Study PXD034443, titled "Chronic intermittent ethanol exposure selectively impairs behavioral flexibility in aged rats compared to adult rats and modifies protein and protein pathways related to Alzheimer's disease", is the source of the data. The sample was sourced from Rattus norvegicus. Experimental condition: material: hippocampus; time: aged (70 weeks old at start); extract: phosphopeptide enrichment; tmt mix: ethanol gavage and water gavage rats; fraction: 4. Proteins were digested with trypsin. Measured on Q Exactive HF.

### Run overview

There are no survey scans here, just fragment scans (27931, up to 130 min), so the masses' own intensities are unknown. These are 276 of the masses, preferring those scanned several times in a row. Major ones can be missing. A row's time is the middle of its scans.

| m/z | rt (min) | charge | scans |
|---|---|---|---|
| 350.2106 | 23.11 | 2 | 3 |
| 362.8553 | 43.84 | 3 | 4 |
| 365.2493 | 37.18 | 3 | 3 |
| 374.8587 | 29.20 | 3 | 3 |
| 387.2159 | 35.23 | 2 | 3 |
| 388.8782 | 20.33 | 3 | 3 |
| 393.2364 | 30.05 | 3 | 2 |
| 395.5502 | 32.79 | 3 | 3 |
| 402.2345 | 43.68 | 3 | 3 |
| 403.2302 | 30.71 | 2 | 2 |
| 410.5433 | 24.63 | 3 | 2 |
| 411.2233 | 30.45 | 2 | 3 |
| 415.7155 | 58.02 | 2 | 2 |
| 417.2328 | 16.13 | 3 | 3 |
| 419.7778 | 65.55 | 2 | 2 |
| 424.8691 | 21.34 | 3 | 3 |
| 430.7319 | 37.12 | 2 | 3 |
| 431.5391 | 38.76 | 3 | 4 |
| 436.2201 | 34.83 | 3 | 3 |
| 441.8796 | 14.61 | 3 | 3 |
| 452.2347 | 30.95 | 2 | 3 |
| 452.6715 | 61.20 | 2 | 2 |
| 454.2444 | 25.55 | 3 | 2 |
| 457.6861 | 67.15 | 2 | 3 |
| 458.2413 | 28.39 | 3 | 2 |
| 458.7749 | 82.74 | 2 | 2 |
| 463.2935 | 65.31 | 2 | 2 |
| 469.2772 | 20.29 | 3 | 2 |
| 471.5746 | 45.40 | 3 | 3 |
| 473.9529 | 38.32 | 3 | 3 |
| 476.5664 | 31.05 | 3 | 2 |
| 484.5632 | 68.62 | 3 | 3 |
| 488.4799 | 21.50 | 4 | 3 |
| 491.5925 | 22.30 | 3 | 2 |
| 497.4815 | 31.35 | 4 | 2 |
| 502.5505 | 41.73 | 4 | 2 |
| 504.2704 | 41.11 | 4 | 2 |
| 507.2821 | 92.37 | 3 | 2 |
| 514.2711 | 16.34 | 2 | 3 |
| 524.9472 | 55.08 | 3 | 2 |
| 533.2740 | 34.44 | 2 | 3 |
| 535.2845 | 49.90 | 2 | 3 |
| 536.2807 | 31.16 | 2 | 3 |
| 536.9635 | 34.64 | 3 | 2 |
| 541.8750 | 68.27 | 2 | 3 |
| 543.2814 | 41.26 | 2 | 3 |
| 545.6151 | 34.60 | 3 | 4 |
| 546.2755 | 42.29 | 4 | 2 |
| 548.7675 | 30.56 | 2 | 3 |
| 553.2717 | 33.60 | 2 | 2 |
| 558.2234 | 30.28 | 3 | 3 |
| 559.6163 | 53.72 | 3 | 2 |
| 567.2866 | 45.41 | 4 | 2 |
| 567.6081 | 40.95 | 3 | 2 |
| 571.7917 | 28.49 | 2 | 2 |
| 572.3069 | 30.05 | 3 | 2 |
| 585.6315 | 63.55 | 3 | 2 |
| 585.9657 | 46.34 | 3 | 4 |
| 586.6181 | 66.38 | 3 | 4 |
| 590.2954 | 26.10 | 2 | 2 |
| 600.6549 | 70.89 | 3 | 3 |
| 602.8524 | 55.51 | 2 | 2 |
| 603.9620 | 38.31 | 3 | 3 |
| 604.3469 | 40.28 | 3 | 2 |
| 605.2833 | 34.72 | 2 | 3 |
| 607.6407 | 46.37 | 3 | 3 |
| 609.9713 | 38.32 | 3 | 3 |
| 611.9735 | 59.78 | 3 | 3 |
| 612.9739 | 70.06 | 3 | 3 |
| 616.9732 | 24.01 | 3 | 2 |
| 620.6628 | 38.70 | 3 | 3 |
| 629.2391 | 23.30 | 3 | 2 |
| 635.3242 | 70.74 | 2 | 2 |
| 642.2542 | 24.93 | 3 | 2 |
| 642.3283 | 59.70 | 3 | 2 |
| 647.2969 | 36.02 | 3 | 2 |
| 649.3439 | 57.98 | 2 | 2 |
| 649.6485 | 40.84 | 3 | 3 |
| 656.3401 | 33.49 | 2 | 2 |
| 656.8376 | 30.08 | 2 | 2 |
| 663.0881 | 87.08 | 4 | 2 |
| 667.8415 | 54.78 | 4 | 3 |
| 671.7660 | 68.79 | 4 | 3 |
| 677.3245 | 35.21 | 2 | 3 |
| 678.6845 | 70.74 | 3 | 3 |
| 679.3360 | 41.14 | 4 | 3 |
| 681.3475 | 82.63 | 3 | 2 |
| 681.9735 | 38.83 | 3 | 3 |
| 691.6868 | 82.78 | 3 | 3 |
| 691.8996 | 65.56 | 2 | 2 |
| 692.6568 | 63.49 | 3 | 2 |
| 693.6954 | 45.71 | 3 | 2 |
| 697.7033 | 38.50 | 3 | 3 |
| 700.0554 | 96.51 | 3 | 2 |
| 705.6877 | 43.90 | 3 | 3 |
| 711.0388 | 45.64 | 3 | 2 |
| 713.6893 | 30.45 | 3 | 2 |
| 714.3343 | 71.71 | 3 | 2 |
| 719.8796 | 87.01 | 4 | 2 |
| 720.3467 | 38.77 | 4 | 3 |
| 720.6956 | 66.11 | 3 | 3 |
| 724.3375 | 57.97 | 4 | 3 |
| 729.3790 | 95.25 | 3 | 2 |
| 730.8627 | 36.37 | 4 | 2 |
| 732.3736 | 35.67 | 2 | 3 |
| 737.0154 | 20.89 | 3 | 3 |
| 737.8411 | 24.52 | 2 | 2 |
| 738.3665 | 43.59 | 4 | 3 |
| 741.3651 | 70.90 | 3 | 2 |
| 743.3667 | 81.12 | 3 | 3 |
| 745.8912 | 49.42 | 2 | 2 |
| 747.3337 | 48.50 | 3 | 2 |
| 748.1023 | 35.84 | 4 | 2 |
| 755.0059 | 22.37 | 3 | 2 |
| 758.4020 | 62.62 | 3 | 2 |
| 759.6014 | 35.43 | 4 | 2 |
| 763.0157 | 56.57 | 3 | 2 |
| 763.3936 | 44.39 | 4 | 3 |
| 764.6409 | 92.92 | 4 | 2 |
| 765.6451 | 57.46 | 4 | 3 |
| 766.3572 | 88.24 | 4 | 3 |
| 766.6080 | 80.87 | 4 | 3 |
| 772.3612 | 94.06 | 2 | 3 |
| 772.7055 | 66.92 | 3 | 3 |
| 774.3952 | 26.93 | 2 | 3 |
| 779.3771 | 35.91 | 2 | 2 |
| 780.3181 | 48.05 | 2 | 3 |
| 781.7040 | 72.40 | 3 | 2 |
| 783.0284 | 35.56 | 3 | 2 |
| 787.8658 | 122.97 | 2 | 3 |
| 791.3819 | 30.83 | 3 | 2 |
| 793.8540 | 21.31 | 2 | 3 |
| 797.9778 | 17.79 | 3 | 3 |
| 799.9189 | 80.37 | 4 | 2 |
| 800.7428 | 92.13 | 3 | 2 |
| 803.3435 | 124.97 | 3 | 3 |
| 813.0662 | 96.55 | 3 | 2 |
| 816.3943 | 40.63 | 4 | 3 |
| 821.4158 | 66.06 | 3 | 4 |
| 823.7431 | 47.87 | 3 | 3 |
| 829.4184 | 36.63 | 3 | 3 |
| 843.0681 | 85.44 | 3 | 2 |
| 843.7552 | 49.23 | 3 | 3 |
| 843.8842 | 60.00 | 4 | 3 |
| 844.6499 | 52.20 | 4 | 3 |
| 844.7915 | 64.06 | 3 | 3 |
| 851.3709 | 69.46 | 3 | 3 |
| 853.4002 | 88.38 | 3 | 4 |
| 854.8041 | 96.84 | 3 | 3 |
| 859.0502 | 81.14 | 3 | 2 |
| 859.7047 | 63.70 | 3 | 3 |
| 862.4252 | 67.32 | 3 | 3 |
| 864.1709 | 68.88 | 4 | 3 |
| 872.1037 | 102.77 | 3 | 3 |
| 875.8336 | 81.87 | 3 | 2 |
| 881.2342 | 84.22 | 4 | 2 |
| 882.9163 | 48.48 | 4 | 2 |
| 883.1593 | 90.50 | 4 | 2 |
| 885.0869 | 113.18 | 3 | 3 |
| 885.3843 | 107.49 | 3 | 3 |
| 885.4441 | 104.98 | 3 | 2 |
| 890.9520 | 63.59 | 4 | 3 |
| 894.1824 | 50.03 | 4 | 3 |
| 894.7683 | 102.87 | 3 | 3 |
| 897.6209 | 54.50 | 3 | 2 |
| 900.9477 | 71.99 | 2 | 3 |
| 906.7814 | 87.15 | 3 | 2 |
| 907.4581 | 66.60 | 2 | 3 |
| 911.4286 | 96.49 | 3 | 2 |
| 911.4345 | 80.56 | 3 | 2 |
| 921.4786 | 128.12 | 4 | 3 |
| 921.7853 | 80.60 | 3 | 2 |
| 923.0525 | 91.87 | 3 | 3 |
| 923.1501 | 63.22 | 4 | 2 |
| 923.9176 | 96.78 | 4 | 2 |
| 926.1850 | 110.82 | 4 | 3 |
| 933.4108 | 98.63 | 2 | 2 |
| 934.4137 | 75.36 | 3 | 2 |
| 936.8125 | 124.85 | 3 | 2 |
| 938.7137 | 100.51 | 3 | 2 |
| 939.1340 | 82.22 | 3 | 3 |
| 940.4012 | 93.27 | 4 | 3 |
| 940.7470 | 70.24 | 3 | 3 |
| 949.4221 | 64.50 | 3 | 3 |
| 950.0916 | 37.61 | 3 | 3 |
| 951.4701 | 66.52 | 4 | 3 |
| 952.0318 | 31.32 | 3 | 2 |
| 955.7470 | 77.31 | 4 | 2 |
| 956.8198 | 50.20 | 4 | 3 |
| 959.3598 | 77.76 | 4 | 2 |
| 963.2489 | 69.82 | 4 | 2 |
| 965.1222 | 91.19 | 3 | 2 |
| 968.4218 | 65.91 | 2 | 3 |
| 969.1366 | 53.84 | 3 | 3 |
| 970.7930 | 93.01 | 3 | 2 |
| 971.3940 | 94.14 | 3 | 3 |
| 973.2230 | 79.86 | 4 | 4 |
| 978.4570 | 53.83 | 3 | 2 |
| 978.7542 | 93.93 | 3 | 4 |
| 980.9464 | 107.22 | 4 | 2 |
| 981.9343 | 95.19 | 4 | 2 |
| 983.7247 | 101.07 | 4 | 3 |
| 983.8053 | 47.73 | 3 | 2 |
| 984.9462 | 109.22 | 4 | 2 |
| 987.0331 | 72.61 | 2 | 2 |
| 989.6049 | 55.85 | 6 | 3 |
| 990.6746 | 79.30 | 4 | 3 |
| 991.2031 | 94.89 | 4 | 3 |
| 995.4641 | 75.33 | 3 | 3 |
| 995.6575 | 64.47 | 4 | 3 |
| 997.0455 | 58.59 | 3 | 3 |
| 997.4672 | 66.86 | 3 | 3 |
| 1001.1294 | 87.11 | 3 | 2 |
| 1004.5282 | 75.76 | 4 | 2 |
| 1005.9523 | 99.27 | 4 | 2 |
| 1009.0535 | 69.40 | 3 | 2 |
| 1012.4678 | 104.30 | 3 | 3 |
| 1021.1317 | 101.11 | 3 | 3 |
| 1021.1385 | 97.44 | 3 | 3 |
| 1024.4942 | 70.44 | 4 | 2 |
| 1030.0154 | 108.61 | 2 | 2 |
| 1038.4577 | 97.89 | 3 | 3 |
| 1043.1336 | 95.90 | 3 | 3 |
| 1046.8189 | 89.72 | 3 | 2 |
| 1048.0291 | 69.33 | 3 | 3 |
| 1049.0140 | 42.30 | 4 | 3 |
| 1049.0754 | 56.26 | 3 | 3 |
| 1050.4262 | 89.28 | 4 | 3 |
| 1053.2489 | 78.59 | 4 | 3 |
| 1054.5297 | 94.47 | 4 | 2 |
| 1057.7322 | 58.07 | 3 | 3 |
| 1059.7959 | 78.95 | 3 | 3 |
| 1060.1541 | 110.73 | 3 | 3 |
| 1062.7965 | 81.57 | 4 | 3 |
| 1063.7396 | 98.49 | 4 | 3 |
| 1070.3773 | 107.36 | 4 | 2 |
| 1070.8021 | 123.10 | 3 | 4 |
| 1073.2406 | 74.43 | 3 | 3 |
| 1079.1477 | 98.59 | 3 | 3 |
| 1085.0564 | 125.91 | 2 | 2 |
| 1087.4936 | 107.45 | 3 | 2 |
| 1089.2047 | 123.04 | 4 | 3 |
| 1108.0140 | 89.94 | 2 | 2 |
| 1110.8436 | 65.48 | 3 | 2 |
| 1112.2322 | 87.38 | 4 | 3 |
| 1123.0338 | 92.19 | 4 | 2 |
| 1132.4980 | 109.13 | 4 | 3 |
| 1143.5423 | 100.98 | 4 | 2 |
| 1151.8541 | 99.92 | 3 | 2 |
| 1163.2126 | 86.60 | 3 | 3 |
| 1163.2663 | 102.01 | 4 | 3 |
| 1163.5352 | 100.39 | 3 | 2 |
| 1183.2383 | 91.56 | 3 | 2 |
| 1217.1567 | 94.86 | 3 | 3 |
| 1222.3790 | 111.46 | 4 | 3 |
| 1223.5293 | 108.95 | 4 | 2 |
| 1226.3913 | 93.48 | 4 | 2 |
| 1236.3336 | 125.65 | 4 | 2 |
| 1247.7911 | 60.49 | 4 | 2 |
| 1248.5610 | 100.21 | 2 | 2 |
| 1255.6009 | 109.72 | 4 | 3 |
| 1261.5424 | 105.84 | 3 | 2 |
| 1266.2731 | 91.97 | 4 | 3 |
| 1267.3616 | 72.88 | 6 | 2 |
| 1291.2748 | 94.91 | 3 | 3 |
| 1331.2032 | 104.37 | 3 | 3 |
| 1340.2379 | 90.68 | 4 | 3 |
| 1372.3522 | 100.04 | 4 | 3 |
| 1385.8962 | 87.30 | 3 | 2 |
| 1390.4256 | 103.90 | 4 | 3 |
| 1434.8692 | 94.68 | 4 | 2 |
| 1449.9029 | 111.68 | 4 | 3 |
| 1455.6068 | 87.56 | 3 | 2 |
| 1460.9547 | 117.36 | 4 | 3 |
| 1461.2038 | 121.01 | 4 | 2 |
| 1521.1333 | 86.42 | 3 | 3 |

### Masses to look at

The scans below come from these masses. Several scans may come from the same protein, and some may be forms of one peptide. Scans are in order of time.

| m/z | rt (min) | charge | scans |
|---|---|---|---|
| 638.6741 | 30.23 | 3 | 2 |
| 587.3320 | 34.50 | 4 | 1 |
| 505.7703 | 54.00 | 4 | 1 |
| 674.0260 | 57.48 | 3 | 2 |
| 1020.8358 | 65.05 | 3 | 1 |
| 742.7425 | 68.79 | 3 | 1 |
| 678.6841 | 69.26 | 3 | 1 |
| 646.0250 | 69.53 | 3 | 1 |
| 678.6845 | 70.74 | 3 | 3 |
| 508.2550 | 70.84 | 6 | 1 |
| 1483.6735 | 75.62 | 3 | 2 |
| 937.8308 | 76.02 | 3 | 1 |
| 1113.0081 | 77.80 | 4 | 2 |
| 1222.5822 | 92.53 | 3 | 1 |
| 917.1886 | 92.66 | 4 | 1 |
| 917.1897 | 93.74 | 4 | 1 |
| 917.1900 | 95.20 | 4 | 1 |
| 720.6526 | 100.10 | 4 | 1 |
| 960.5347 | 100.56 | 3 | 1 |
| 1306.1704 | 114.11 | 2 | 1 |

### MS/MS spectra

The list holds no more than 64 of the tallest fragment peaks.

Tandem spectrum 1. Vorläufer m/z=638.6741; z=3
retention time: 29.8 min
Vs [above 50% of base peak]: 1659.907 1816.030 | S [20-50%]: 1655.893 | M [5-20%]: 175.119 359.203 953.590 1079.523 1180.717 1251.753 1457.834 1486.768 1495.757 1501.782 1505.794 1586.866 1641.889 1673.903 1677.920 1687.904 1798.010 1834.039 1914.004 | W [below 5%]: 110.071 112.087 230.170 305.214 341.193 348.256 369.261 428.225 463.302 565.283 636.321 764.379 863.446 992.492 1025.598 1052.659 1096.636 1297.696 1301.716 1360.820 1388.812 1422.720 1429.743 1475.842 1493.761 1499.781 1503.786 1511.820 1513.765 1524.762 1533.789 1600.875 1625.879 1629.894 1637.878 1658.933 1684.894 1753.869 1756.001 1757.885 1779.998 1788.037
Matched peaks:
359.203	y3
1457.834	b8-H3PO4
1180.717	b5
175.119	y1
1251.753	b6
953.590	b3
1079.523	y10-H3PO4
1914.004	parent
110.071	imm. H
565.283	y5-H3PO4
1052.659	b4
863.446	y8-H3PO4
764.379	y7-H3PO4
428.225	y4-H3PO4
636.321	y6-H3PO4
1360.820	a7
369.261	b1²⁺
112.087	imm. R-NH3
992.492	y9-H3PO4
1388.812	b7
305.214	intact tag
341.193	y3-H2O
Putative IDs:
  (tmtpro)-K(tmtpro)SEVQAHS(ph)PSR 99%

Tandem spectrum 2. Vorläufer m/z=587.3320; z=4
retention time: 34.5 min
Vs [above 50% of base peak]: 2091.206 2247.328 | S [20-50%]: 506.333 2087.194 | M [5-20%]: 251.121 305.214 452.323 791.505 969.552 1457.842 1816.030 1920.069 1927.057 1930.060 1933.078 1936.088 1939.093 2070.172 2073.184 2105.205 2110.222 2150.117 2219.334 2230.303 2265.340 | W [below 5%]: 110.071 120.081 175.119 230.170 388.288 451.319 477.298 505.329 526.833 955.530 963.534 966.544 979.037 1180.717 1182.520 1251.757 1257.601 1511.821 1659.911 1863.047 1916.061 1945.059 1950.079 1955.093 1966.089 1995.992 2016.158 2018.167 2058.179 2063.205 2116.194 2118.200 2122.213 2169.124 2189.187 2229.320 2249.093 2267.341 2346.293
Against scan 1, the neutral mass is about 432.30 Da heavier. The peaks in common include scan 1's b5 and b6. Moved by the same mass: scan 1's y3 to 791.505 (y4 here).
Matched peaks:
791.505	y4
1457.842	b8-H3PO4
305.214	intact tag
451.319	y1
110.071	imm. H
1511.821	y11-H3PO4
1180.717	b5
1251.757	b6
477.298	b3²⁺
526.833	b4²⁺
Putative IDs:
  (tmtpro)-K(tmtpro)SEVQAHS(ph)PSRK(tmtpro) 90%

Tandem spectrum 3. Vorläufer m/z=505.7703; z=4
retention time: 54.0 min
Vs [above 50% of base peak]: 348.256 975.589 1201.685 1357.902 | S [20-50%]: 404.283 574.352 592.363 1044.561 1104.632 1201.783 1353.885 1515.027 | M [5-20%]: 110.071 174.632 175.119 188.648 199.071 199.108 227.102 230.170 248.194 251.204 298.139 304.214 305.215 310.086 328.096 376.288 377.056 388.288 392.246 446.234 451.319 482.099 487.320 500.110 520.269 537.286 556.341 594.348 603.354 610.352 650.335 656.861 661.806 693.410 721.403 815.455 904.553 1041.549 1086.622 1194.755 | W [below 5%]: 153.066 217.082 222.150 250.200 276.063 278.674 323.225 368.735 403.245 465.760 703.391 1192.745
Matched peaks:
1201.685	y8-H3PO4
975.589	y6-H3PO4
1104.632	y7-H3PO4
404.283	b1
574.352	b3-H2O
592.363	b3
305.215	intact tag
721.403	b4
904.553	y5-H3PO4
487.320	b2-H2O
175.119	y1
304.214	y2²⁺
650.335	y8²⁺
693.410	a4
376.288	a1
298.139	internal-PEA
537.286	y6²⁺
368.735	y3²⁺
403.245	y4-H3PO4²⁺
703.391	b4-H2O
Putative IDs:
  (tmtpro)-VTSEPEAVS(ph)EK(tmtpro)R 99%

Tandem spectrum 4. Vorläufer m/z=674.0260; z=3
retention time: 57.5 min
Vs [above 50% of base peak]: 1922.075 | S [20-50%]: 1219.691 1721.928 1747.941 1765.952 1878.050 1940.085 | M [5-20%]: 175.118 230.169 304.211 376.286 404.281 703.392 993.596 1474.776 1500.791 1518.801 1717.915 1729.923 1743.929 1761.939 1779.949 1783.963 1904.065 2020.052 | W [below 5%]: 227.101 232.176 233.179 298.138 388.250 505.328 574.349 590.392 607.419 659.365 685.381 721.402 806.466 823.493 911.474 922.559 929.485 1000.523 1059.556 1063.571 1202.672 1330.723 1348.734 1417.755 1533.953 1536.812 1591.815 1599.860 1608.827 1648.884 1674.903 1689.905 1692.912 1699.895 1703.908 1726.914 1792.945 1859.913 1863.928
Same neutral mass as scan 3, at another charge, but 3 min later. A modification may sit on another residue here, which would move the fragments between the two sites. Recurring here: scan 3's b1, y1 and y2²⁺.
Matched peaks:
1219.691	y8
404.281	b1
993.596	y6
2020.052	parent
304.211	y2²⁺
703.392	b4-H3PO4
1518.801	y11-H3PO4
175.118	y1
376.286	a1
1348.734	y9
574.349	b3-H3PO4
823.493	y4
806.466	y4-NH3
1417.755	y10-H3PO4
505.328	b2
922.559	y5
607.419	y2
1330.723	y9-H2O
298.138	internal-PEA
590.392	y2-NH3
929.485	b6-H3PO4
1202.672	y8-NH3
1000.523	b7-H3PO4
Putative IDs:
  (tmtpro)-VTS(ph)EPEAVSEK(tmtpro)R 99%

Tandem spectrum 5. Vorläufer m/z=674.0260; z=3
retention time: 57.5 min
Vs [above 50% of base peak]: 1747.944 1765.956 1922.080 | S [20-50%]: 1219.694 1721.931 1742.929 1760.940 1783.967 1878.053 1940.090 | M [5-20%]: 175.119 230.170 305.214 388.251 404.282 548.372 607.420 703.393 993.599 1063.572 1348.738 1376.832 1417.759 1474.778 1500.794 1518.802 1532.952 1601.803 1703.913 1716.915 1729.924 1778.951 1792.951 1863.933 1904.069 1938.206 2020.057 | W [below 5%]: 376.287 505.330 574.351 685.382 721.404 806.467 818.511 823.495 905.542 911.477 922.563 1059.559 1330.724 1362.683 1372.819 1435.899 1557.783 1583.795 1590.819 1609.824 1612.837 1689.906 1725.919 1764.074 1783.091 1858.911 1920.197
Same precursor as scan 4 and at about the same time. Shared peaks include that scan's b2, y1, y2, y4, y5, y6, y8 and y9.
Matched peaks:
1219.694	y8
404.282	b1
993.599	y6
2020.057	parent
1518.802	y11-H3PO4
703.393	b4-H3PO4
607.420	y2
175.119	y1
1348.738	y9
305.214	intact tag
1417.759	y10-H3PO4
574.351	b3-H3PO4
823.495	y4
806.467	y4-NH3
376.287	a1
922.563	y5
505.330	b2
905.542	y5-NH3
1330.724	y9-H2O
Putative IDs:
  (tmtpro)-VTS(ph)EPEAVSEK(tmtpro)R 99%

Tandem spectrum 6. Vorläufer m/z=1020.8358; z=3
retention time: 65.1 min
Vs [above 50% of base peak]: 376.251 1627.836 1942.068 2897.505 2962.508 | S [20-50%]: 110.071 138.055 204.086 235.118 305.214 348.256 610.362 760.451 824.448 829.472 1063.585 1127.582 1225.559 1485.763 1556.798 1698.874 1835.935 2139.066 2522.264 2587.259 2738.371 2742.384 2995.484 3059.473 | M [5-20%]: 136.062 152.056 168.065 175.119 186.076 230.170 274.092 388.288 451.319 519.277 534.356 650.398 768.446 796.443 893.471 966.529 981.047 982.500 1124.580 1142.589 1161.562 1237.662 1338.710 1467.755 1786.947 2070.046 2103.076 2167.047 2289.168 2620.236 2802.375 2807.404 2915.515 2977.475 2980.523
Matched peaks:
376.251	b1
1627.836	b13
760.451	y4-CH4SO
1556.798	b12
1698.874	b14
110.071	imm. H
2139.066	b18-H3PO4
1225.559	y7
1127.582	y7-H3PO4
348.256	a1
235.118	internal-PH
1835.935	b15
1485.763	b11
824.448	y4
2587.259	y21-H3PO4
610.362	b3
305.214	intact tag
893.471	y5-H3PO4
1467.755	b11-H2O
451.319	y1
2070.046	b17
1338.710	b10-H2O
796.443	b4
1237.662	b9-H2O
1161.562	y7-CH4SO
1142.589	b8
768.446	a4
1124.580	b8-H2O
519.277	b7-H2O²⁺
534.356	y2-CH4SO
Putative IDs:
  (tmtpro)-APHWTSASLTEAAAHPHS(ph)PEM(ox)K(tmtpro) 99%

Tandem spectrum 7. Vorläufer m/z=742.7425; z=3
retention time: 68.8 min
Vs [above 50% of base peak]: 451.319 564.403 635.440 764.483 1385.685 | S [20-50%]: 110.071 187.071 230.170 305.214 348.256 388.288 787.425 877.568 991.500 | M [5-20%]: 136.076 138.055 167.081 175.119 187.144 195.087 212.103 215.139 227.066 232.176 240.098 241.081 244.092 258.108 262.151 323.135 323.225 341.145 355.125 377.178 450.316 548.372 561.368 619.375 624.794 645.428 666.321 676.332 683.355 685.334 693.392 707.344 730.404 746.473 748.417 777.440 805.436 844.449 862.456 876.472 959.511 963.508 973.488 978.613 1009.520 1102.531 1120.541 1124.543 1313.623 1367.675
Matched peaks:
764.483	y4
451.319	y1
635.440	y3
564.403	y2
305.214	intact tag
991.500	b6
877.568	y5
787.425	b4-H2O
187.071	internal-GE
978.613	y6
844.449	b5-H2O
619.375	internal-K(tmtpro)GE
1120.541	b7
973.488	b6-H2O
355.125	b3-H2O
805.436	b4
240.098	internal-EQ-H2O
746.473	y4-H2O
215.139	internal-TI
666.321	b9-H2O²⁺
1102.531	b7-H2O
187.144	internal-TI-CO
862.456	b5
258.108	internal-EQ
244.092	internal-DQ
748.417	internal-K(tmtpro)GEE
963.508	a6
227.066	b2-H2O
561.368	internal-QK(tmtpro)
777.440	a4
Putative IDs:
  EDQK(tmtpro)GEEQTIEALK(tmtpro) 98%

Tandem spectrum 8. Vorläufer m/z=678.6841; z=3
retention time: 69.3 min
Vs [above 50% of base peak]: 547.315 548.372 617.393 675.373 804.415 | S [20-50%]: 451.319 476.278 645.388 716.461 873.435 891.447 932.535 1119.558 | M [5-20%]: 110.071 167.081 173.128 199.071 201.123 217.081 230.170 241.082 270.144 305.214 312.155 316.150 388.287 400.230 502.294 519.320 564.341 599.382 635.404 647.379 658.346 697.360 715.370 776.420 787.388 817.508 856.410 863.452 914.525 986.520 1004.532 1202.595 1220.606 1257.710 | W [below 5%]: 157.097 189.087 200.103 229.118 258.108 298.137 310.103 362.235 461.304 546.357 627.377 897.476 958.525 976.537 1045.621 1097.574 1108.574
Matched peaks:
548.372	y2
675.373	b4
804.415	b5
547.315	b3
617.393	y3-H3PO4
891.447	b6
873.435	b6-H2O
716.461	y4-H3PO4
476.278	b2
451.319	y1
932.535	y6-H3PO4
1119.558	b8
817.508	y5-H3PO4
173.128	internal-SL-CO
1004.532	b7
217.081	internal-ES
1202.595	b9-H2O
715.370	y3
305.214	intact tag
201.123	internal-SL
787.388	b5-NH3
986.520	b7-H2O
199.071	internal-ES-H2O
647.379	a4
658.346	b4-NH3
697.360	y3-H2O
1220.606	b9
519.320	a3
776.420	a5
316.150	internal-SLD
863.452	a6
258.108	internal-QE
362.235	b1
1045.621	y7-H3PO4
189.087	internal-ES-CO
976.537	a7
229.118	internal-LD
897.476	y5-H2O
200.103	internal-AQ
298.137	internal-SLD-H2O
Putative IDs:
  (tmtpro)-GNAQESLDTVS(ph)PK(tmtpro) 99%

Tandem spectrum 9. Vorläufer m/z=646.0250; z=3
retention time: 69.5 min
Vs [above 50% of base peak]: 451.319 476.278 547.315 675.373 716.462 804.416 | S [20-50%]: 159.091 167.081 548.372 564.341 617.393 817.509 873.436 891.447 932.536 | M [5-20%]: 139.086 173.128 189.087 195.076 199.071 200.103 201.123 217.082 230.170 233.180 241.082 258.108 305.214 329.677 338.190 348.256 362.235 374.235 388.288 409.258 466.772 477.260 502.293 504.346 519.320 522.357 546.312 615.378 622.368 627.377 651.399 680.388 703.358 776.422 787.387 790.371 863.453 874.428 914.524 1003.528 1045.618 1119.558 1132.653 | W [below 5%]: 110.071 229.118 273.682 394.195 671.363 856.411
Against scan 8, the neutral mass is about 97.98 Da lighter. Shared peaks include scan 8's b2, b3, b4, b5, b6, b8, y1 and y2. Moved by the same mass: that scan's y3 to 617.393.
Matched peaks:
547.315	b3
675.373	b4
476.278	b2
716.462	y4
804.416	b5
451.319	y1
891.447	b6
932.536	y6
817.509	y5
548.372	y2
167.081	internal-S(-h2o)P
617.393	y3
873.436	b6-H2O
1119.558	b8
914.524	y6-H2O
305.214	intact tag
173.128	internal-SL-CO
519.320	a3
217.082	internal-ES
362.235	b1
201.123	internal-SL
258.108	internal-QE
776.422	a5
466.772	y6²⁺
199.071	internal-ES-H2O
1045.618	y7
874.428	b6-NH3
863.453	a6
409.258	y5²⁺
139.086	internal-S(-h2o)P-CO
787.387	b5-NH3
1132.653	y8
200.103	internal-AQ
189.087	internal-ES-CO
229.118	internal-LD
Putative IDs:
  (tmtpro)-GNAQESLDTVS(-h2o)PK(tmtpro) 90%

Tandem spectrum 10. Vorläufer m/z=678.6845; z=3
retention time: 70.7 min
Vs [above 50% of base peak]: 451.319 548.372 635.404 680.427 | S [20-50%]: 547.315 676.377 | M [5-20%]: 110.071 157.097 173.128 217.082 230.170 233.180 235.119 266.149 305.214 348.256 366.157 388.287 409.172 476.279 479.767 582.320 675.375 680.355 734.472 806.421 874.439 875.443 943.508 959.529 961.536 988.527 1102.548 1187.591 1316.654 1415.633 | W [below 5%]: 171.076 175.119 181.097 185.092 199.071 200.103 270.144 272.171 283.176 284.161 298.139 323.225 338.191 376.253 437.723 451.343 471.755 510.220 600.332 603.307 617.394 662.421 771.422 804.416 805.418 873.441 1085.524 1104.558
Same precursor as scan 8. A modification may sit on another residue here, which would move the fragments between the two sites. Recurring here: that scan's b2, b3, b4, b5, y1 and y2.
Matched peaks:
548.372	y2
635.404	y3
451.319	y1
547.315	b3
476.279	b2
675.375	b4
305.214	intact tag
266.149	internal-VSP-H2O
734.472	y4
873.441	b6-H3PO4
804.416	b5
284.161	internal-VSP
617.394	y3-H2O
Putative IDs:
  (tmtpro)-GNAQES(ph)LDTVSPK(tmtpro) 90%
  (tmtpro)-GNAQESLDT(ph)VSPK(tmtpro) 5%

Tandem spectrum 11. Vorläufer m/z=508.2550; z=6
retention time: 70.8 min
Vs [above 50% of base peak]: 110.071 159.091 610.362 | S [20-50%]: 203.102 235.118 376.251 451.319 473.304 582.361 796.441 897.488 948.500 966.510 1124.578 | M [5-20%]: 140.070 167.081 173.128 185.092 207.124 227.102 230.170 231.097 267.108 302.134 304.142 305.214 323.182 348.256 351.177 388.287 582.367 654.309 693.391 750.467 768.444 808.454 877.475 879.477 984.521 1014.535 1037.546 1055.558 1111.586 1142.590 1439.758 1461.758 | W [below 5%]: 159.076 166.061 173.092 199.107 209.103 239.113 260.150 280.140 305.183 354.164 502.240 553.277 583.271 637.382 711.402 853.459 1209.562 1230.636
Compared with scan 6, the neutral mass is about 16.00 Da lighter. The peaks in common include scan 6's b1, b3, b4, b8 and y1. Moved by the same mass: that scan's y4 to 808.454, y7 to 1209.562.
Matched peaks:
610.362	b3
110.071	imm. H
159.091	imm. W
376.251	b1
451.319	y1
235.118	internal-PH
582.361	y2
1124.578	b8-H2O
897.488	b5
203.102	internal-TE-CO
966.510	b6-H2O
796.441	b4
473.304	b2
1037.546	b7-H2O
231.097	internal-TE
582.367	a3
877.475	y5-H3PO4
808.454	y4
348.256	a1
305.214	intact tag
1111.586	y7-H3PO4
879.477	b5-H2O
984.521	b6
1014.535	y6-H3PO4
1142.590	b8
768.444	a4
351.177	internal-AAAH
302.134	internal-TEA
207.124	internal-PH-CO
1055.558	b7
1461.758	y11-H3PO4
227.102	internal-PE
693.391	y3-H2O
711.402	y3
199.107	internal-PE-CO
159.076	internal-SA
1209.562	y7
280.140	internal-AAH
209.103	internal-AH
Putative IDs:
  (tmtpro)-APHWTSASLTEAAAHPHS(ph)PEMK(tmtpro) 99%

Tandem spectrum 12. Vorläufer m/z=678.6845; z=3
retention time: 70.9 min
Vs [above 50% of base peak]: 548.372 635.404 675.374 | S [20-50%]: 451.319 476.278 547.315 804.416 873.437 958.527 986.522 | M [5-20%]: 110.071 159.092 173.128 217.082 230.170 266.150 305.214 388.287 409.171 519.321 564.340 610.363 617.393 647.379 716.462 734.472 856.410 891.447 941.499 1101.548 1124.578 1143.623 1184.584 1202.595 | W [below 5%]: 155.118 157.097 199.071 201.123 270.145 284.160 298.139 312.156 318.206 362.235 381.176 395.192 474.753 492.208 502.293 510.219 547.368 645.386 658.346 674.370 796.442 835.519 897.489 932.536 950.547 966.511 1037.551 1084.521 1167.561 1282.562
The same precursor as scan 10 and at about the same time. Shared peaks include that scan's b2, b3, b4, b5, y1, y2, y3 and y4.
Matched peaks:
548.372	y2
675.374	b4
635.404	y3
547.315	b3
873.437	b6-H3PO4
451.319	y1
804.416	b5
986.522	b7-H3PO4
476.278	b2
1101.548	b8-H3PO4
1202.595	b9-H3PO4
266.150	internal-VSP-H2O
617.393	y3-H2O
217.082	internal-DT
734.472	y4
305.214	intact tag
173.128	internal-TV-CO
716.462	y4-H2O
647.379	a4
519.321	a3
199.071	internal-DT-H2O
932.536	y6-H2O
658.346	b4-NH3
835.519	y5
201.123	internal-TV
1282.562	b9-H2O
950.547	y6
318.206	y3²⁺
284.160	internal-VSP
362.235	b1
Putative IDs:
  (tmtpro)-GNAQES(ph)LDTVSPK(tmtpro) 99%

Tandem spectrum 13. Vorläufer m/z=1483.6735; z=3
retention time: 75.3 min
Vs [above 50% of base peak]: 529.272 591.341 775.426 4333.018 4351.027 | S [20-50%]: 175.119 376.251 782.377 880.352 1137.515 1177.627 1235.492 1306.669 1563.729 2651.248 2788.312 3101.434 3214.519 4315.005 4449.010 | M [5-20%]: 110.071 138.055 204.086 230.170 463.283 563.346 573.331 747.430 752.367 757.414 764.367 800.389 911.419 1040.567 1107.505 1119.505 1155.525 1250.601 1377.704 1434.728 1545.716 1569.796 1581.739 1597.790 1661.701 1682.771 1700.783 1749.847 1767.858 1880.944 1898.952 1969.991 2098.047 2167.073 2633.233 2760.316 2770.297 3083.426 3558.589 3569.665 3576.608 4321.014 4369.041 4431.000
Matched peaks:
529.272	y4
591.341	b3
775.426	b5
1137.515	y10-H3PO4
782.377	y7-H3PO4
1563.729	y14-H3PO4
2788.312	b24
4449.010	parent
376.251	b1
2651.248	b23
1306.669	b10
1235.492	y10
3214.519	b28
175.119	y1
880.352	y7
1177.627	b9
3101.434	b27
463.283	b2
1969.991	b17
1767.858	b15-H2O
2760.316	a24
1040.567	b8
2098.047	b18
1597.790	b13
1434.728	b12
1898.952	b16
563.346	a3
3576.608	y33-H3PO4
3569.665	b31
1250.601	y11-H3PO4
911.419	y8-H3PO4
1880.944	b16-H2O
757.414	b5-H2O
1661.701	y14
3083.426	b27-H2O
747.430	a5
1377.704	b11
1700.783	y15-H3PO4
110.071	imm. H
2633.233	b23-H2O
573.331	b3-H2O
2770.297	b24-H2O
2167.073	b19-H2O
1569.796	a13
Putative IDs:
  (tmtpro)-ASQPSPPAHEAGYSTLAQSYTSDHPSELPEEPSS(ph)PQER 90%
  (tmtpro)-ASQPSPPAHEAGYSTLAQSYTSDHPSELPEEPS(ph)SPQER 5%

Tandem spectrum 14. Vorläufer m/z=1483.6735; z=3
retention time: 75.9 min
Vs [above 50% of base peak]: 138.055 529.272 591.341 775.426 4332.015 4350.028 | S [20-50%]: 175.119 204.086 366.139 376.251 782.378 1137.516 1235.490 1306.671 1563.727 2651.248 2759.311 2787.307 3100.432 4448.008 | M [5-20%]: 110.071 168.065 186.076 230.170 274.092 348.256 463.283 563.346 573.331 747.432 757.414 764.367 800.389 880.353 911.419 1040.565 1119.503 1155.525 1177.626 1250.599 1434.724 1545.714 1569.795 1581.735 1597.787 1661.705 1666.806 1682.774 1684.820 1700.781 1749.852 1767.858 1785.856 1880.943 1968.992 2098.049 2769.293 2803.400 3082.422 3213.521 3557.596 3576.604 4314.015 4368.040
Same precursor as scan 13. Shared peaks include scan 13's b13, b18, b23, y1, y4, y7, y10 and y14.
Matched peaks:
529.272	y4
591.341	b3
775.426	b5
1137.516	y10-H3PO4
782.378	y7-H3PO4
1563.727	y14-H3PO4
2651.248	b23
376.251	b1
175.119	y1
1306.671	b10
1235.490	y10
880.353	y7
1700.781	y15-H3PO4
463.283	b2
1767.858	b15-H2O
1597.787	b13
2098.049	b18
1177.626	b9
1250.599	y11-H3PO4
1434.724	b12
563.346	a3
573.331	b3-H2O
1880.943	b16-H2O
1040.565	b8
747.432	a5
1569.795	a13
3576.604	y33-H3PO4
1661.705	y14
110.071	imm. H
1666.806	b14-H2O
757.414	b5-H2O
911.419	y8-H3PO4
1785.856	b15
348.256	a1
1684.820	b14
Putative IDs:
  (tmtpro)-ASQPSPPAHEAGYSTLAQSYTSDHPSELPEEPSS(ph)PQER 90%
  (tmtpro)-ASQPSPPAHEAGYSTLAQSYTSDHPSELPEEPS(ph)SPQER 5%

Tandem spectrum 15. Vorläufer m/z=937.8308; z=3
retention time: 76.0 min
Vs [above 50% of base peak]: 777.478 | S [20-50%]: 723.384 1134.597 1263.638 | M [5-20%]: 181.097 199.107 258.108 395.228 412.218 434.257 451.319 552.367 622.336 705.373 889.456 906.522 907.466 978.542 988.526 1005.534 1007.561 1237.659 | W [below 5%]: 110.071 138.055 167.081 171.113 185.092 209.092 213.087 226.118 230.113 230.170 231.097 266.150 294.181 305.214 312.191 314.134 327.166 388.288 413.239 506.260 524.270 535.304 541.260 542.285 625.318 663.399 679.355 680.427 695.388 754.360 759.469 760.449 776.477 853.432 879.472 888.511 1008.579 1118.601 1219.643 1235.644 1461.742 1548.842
Matched peaks:
777.478	y4
1263.638	b9
723.384	b4
1134.597	b8
552.367	y2
451.319	y1
907.466	b6
988.526	b7-H2O
889.456	b6-H2O
1007.561	y6
1237.659	y8
705.373	b4-H2O
181.097	internal-TP-H2O
906.522	y5
622.336	b3
434.257	b1
412.218	internal-PSVQ
199.107	internal-TP
258.108	internal-QE
695.388	a4
294.181	internal-PTL-H2O
680.427	y3
1548.842	y11
226.118	internal-PQ
535.304	b2
413.239	internal-PTLT
541.260	internal-PSVQE
888.511	y5-H2O
167.081	internal-PS-H2O
1118.601	y7-H2O
1219.643	y8-H2O
171.113	internal-TP-CO
305.214	intact tag
1235.644	a9
759.469	y4-H2O
185.092	internal-PS
663.399	y3-NH3
760.449	y4-NH3
542.285	internal-PTLTE
213.087	internal-TE-H2O
231.097	internal-TE
1461.742	b11
327.166	internal-PQT
312.191	internal-PTL
879.472	a6
230.113	internal-QT
Putative IDs:
  (tmtpro)-ETSTPSVQEPTLTETEPQTK(tmtpro) 99%

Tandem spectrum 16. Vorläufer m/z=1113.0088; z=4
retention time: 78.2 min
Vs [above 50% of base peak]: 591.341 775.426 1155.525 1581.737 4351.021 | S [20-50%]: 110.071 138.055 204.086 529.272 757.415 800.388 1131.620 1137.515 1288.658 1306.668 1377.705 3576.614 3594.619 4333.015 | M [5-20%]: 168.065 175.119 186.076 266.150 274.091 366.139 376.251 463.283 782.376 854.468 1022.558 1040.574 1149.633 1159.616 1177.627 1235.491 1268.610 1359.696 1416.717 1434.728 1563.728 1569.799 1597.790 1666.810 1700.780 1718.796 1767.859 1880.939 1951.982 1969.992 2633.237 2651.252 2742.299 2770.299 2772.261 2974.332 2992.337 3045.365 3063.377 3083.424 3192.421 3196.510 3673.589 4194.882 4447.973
Matched peaks:
775.426	b5
591.341	b3
1155.525	y10
1581.737	y14
110.071	imm. H
529.272	y4
757.415	b5-H2O
1306.668	b10
800.388	y7
1288.658	b10-H2O
1137.515	y10-H2O
1377.705	b11
3576.614	y33-H3PO4
1177.627	b9
1159.616	b9-H2O
1434.728	b12
1767.859	b15-H2O
782.376	y7-H2O
1563.728	y14-H2O
1268.610	y11
3083.424	b27-H3PO4
2633.237	b23-H3PO4
1359.696	b11-H2O
1040.574	b8
1416.717	b12-H2O
1969.992	b17
175.119	y1
3196.510	b28-H3PO4
854.468	b6-H2O
376.251	b1
1149.633	a9
1597.790	b13
1022.558	b8-H2O
1880.939	b16-H2O
1718.796	y15
463.283	b2
1951.982	b17-H2O
1700.780	y15-H2O
1666.810	b14-H2O
2770.299	b24-H3PO4
266.150	internal-PPA
1569.799	a13
2974.332	y27-H3PO4
3045.365	y28-H3PO4
Putative IDs:
  (tmtpro)-ASQPSPPAHEAGYSTLAQS(ph)YTSDHPSELPEEPSSPQER 30%
  (tmtpro)-ASQPSPPAHEAGYS(ph)TLAQSYTSDHPSELPEEPSSPQER 25%
  (tmtpro)-ASQPSPPAHEAGYSTLAQSYTS(ph)DHPSELPEEPSSPQER 20%
  (tmtpro)-ASQPSPPAHEAGYSTLAQSYT(ph)SDHPSELPEEPSSPQER 10%
  other 15%

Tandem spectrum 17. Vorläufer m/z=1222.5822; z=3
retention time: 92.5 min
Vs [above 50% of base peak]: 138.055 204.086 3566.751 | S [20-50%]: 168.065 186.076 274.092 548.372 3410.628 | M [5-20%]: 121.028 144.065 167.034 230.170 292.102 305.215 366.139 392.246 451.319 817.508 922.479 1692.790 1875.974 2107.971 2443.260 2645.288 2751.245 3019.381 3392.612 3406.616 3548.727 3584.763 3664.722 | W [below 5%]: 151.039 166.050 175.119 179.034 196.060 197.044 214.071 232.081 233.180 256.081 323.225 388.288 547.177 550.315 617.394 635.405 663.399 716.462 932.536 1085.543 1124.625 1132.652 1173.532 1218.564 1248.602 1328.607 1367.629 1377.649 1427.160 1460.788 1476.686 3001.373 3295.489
Matched peaks:
548.372	y2
3019.381	b26-H3PO4
922.479	b7
817.508	y5-H3PO4
451.319	y1
1692.790	b13
305.215	intact tag
2645.288	y21-H3PO4
392.246	b1
1377.649	b10
617.394	y3-H3PO4
663.399	b4
1248.602	b9
635.405	a4
1085.543	b8
932.536	y6-H3PO4
716.462	y4-H3PO4
550.315	b3
1460.788	y11-H3PO4
1132.652	y8-H3PO4
Putative IDs:
  (tmtpro)-STGLGSDYYELSDSRGNAQESLDTVS(ph)PK(tmtpro) at M+1 60%
  (tmtpro)-STGLGSDYYELSDSRGNAQESLDT(ph)VSPK(tmtpro) at M+1 30%

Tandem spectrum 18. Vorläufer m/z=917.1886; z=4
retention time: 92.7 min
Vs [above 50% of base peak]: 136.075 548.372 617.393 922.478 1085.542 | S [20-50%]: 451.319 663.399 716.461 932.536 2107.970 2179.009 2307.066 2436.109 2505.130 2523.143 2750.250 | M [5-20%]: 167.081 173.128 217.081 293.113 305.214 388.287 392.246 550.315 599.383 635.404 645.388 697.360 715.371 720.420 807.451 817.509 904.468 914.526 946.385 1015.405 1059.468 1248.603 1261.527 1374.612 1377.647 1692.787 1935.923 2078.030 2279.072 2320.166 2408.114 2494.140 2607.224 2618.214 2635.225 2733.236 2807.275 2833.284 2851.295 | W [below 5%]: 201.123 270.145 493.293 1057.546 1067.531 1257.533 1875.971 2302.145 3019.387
Compared with scan 10, this peptide measures about 1631.69 Da heavier. Recurring here: scan 10's y1 and y2. Shifted by that mass: that scan's b2 to 2107.970 (b17 here), b3 to 2179.009 (b18 here), b4 to 2307.066 (b19 here), b5 to 2436.109 (b20 here).
Matched peaks:
548.372	y2
922.478	b7
136.075	imm. Y
617.393	y3-H3PO4
1085.542	b8
2107.970	b17
716.461	y4-H3PO4
2436.109	b20
2523.143	b21
2505.130	b21-H2O
2307.066	b19
451.319	y1
663.399	b4
2179.009	b18
932.536	y6-H3PO4
1377.647	b10
645.388	b4-H2O
715.371	y3
817.509	y5-H3PO4
720.420	b5
1248.603	b9
1935.923	b15
550.315	b3
2408.114	a20
807.451	b6
904.468	b7-H2O
635.404	a4
173.128	internal-LS-CO
217.081	internal-ES
2078.030	y17-H3PO4
293.113	internal-YE
305.214	intact tag
392.246	b1
2320.166	y19-H3PO4
2279.072	a19
2618.214	b22-H2O
1692.787	b13
697.360	y3-H2O
2733.236	b23-H2O
1067.531	b8-H2O
1875.971	y15-H3PO4
1057.546	a8
201.123	internal-LS
493.293	b2
Putative IDs:
  (tmtpro)-STGLGSDYYELSDSRGN(deam)AQESLDTVS(ph)PK(tmtpro) 85%
  other 15%

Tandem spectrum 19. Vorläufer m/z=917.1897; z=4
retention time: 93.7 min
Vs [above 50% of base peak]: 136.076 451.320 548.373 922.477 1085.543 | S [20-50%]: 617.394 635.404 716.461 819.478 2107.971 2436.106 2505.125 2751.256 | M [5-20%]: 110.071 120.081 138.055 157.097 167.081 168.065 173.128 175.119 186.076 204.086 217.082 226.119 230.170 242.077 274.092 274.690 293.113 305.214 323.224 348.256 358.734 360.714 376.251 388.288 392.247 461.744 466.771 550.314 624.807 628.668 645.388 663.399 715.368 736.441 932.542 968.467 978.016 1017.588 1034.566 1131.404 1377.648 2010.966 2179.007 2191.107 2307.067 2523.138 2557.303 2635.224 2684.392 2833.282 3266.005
Matched peaks:
548.373	y2
136.076	imm. Y
451.320	y1
922.477	b7
1085.543	b8
617.394	y3-H3PO4
2505.125	b21-NH3
716.461	y4-H3PO4
635.404	a4
274.690	y2²⁺
663.399	b4
1377.648	b10
358.734	y4-H3PO4²⁺
305.214	intact tag
932.542	y6-H3PO4
715.368	y3
645.388	b4-H2O
2833.282	b24-H2O
550.314	b3
293.113	internal-YE
968.467	b15²⁺
2635.224	b22
466.771	y6-H3PO4²⁺
392.247	b1
217.082	internal-ES
Putative IDs:
  (tmtpro)-STGLGSDYYELSDSRGNAQESLDTVS(ph)PK(tmtpro) at M+1 55%
  (tmtpro)-STGLGSDYYELSDSRGN(deam)AQESLDT(ph)VSPK(tmtpro) 35%

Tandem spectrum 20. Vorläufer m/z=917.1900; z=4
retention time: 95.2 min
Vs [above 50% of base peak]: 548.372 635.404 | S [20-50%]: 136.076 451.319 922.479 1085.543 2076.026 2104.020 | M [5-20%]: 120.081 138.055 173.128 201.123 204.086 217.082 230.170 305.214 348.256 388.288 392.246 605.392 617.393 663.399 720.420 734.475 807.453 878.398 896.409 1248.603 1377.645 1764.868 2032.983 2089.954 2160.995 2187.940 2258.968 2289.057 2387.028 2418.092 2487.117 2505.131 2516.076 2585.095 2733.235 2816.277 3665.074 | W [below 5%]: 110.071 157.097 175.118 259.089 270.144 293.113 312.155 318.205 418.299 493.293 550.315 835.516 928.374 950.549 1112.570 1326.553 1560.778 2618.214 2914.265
The same precursor as scan 18, but 3 min later. A modification may sit on another residue here, which would move the fragments between the two sites. Recurring here: scan 18's b5, b6, b7, b8, b9, b10, y1 and y2.
Matched peaks:
548.372	y2
635.404	y3
136.076	imm. Y
922.479	b7
1085.543	b8
451.319	y1
1377.645	b10
663.399	b4
2505.131	b21-H3PO4
2089.954	b17-H3PO4
2733.235	b23-H3PO4
1248.603	b9
720.420	b5
2387.028	b19
2160.995	b18-H3PO4
2187.940	b17
2516.076	b20
2258.968	b18
2585.095	b21-H2O
173.128	internal-SL-CO
305.214	intact tag
217.082	internal-ES
617.393	y3-H2O
807.453	b6
734.475	y4
201.123	internal-SL
392.246	b1
2618.214	b22-H3PO4
2914.265	b24-H2O
293.113	internal-YE
550.315	b3
318.205	y3²⁺
835.516	y5
950.549	y6
493.293	b2
Putative IDs:
  (tmtpro)-STGLGSDYYELS(ph)DSRGN(deam)AQESLDTVSPK(tmtpro) 90%

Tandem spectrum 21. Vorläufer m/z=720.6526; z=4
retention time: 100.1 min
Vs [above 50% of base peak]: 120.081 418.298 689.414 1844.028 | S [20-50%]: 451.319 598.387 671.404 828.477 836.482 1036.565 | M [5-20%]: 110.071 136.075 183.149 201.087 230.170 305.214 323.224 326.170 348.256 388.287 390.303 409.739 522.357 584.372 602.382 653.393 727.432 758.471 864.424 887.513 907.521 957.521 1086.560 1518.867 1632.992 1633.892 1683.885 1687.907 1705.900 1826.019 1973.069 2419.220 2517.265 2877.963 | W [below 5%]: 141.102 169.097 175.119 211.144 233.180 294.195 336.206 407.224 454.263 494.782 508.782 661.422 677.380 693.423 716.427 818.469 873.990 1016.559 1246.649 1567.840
Matched peaks:
120.081	imm. F
1844.028	y10
689.414	b4
418.298	b1
671.404	b4-H2O
451.319	y1
598.387	y2
836.482	b5
828.477	y4
1036.565	b7
305.214	intact tag
907.521	b6
887.513	internal-PLDK(tmtpro)E
758.471	internal-PLDK(tmtpro)
1633.892	y8
727.432	y3
183.149	internal-PL-CO
1518.867	y7
602.382	b3
957.521	y5
201.087	internal-AE
584.372	b3-H2O
390.303	a1
1826.019	y10-H2O
326.170	internal-PLD
1086.560	y6
1973.069	y11
818.469	b5-H2O
1016.559	internal-PLDK(tmtpro)EE
873.990	y9²⁺
211.144	internal-PL
661.422	a4
677.380	internal-DK(tmtpro)E
Putative IDs:
  (tmtpro)-LPSSFAEPLDK(tmtpro)EETEFK(tmtpro) 99%

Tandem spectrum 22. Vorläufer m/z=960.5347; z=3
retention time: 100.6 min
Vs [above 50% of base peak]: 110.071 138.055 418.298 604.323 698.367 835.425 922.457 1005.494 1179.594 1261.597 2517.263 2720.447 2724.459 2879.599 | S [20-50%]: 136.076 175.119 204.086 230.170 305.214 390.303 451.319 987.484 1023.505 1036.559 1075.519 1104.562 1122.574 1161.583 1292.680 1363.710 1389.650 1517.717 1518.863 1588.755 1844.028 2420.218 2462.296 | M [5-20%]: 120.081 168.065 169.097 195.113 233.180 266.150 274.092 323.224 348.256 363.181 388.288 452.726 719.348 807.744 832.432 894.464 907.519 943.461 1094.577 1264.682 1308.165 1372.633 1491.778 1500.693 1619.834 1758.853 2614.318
Same neutral mass as scan 21, in a different charge state and at about the same time. Recurring here: scan 21's b1, b6, b7, y1, y7 and y10.
Matched peaks:
418.298	b1
451.319	y1
2462.296	y16
305.214	intact tag
390.303	a1
1844.028	y10
1036.559	b7
1518.863	y7
120.081	imm. F
907.519	b6
Putative IDs:
  (tmtpro)-LPSSFAEPLDK(tmtpro)EETEFK(tmtpro) 90%

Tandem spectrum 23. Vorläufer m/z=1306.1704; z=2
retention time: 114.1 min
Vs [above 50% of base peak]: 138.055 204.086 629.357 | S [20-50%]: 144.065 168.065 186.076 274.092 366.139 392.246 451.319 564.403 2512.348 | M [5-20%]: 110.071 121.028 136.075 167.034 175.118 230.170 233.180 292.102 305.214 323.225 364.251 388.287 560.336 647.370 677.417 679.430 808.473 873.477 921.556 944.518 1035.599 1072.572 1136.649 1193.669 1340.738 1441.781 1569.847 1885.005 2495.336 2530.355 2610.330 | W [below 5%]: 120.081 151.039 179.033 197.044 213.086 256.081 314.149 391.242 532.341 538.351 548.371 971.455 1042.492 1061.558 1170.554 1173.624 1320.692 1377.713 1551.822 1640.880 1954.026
Matched peaks:
629.357	b4-H3PO4
392.246	b1
451.319	y1
564.403	y2
679.430	y3
305.214	intact tag
1193.669	y8
808.473	y4
1441.781	y10
1340.738	y9
1072.572	b8-H3PO4
560.336	b3
1035.599	y6
873.477	b6-H3PO4
944.518	b7-H3PO4
921.556	y5
364.251	a1
1885.005	y14
1136.649	y7
1569.847	y11
1551.822	y11-H2O
1640.880	y12
1320.692	b10-H3PO4
532.341	a3
120.081	imm. F
1173.624	b9-H3PO4
1061.558	y17-H3PO4²⁺
971.455	b6
1954.026	y15-H3PO4
1377.713	b11-H3PO4
1042.492	b7
1170.554	b8
Putative IDs:
  (tmtpro)-SPAS(ph)PFAQTFGTNLEDIK(tmtpro) 99%

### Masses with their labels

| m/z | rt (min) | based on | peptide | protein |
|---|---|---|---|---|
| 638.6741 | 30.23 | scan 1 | (tmtpro)-K(tmtpro)SEVQAHS(ph)PSR | a variant or close relative of Map2 |
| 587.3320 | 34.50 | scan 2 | (tmtpro)-K(tmtpro)SEVQAHS(ph)PSRK(tmtpro) | a variant or close relative of Map2 |
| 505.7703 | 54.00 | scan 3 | (tmtpro)-VTSEPEAVS(ph)EK(tmtpro)R | Map2 |
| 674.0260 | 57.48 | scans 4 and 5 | (tmtpro)-VTS(ph)EPEAVSEK(tmtpro)R | Map2 |
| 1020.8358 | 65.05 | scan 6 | (tmtpro)-APHWTSASLTEAAAHPHS(ph)PEM(ox)K(tmtpro) | Map2 |
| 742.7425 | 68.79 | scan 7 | EDQK(tmtpro)GEEQTIEALK(tmtpro) | Map2 (or a close relative) |
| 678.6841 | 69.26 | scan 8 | (tmtpro)-GNAQESLDTVS(ph)PK(tmtpro) | Map2 |
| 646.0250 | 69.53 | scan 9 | (tmtpro)-GNAQESLDTVS(-h2o)PK(tmtpro) | Map2 |
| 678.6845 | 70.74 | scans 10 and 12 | (tmtpro)-GNAQES(ph)LDTVSPK(tmtpro) | Map2 |
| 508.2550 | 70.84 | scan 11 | (tmtpro)-APHWTSASLTEAAAHPHS(ph)PEMK(tmtpro) | Map2 |
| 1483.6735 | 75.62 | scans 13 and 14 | (tmtpro)-ASQPSPPAHEAGYSTLAQSYTSDHPSELPEEPSS(ph)PQER (site uncertain) | Map2 |
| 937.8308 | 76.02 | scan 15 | (tmtpro)-ETSTPSVQEPTLTETEPQTK(tmtpro) | Map2 |
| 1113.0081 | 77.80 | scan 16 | (tmtpro)-ASQPSPPAHEAGYSTLAQS(ph)YTSDHPSELPEEPSSPQER (site uncertain) | Map2 |
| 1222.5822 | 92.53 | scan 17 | (tmtpro)-STGLGSDYYELSDSRGNAQESLDTVS(ph)PK(tmtpro) at M+1 (site uncertain) | Map2 |
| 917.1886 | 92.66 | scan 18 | (tmtpro)-STGLGSDYYELSDSRGN(deam)AQESLDTVS(ph)PK(tmtpro) | Map2 |
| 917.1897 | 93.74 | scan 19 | (tmtpro)-STGLGSDYYELSDSRGNAQESLDTVS(ph)PK(tmtpro) at M+1 (modification uncertain) | Map2 |
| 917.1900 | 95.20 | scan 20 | (tmtpro)-STGLGSDYYELS(ph)DSRGN(deam)AQESLDTVSPK(tmtpro) | Map2 |
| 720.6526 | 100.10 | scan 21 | (tmtpro)-LPSSFAEPLDK(tmtpro)EETEFK(tmtpro) | Map2 |
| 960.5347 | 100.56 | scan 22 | (tmtpro)-LPSSFAEPLDK(tmtpro)EETEFK(tmtpro) | Map2 |
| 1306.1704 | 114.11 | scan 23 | (tmtpro)-SPAS(ph)PFAQTFGTNLEDIK(tmtpro) | Map2 |

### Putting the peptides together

- Scans 1, 2, 3, 4, 5, 6, 7, 8, 9, 10, 11, 12, 13, 14, 15, 16, 17, 18, 19, 20, 21, 22 and 23: 11 peptides of Microtubule-associated protein 2 (Map2, P15146) or of its close relatives.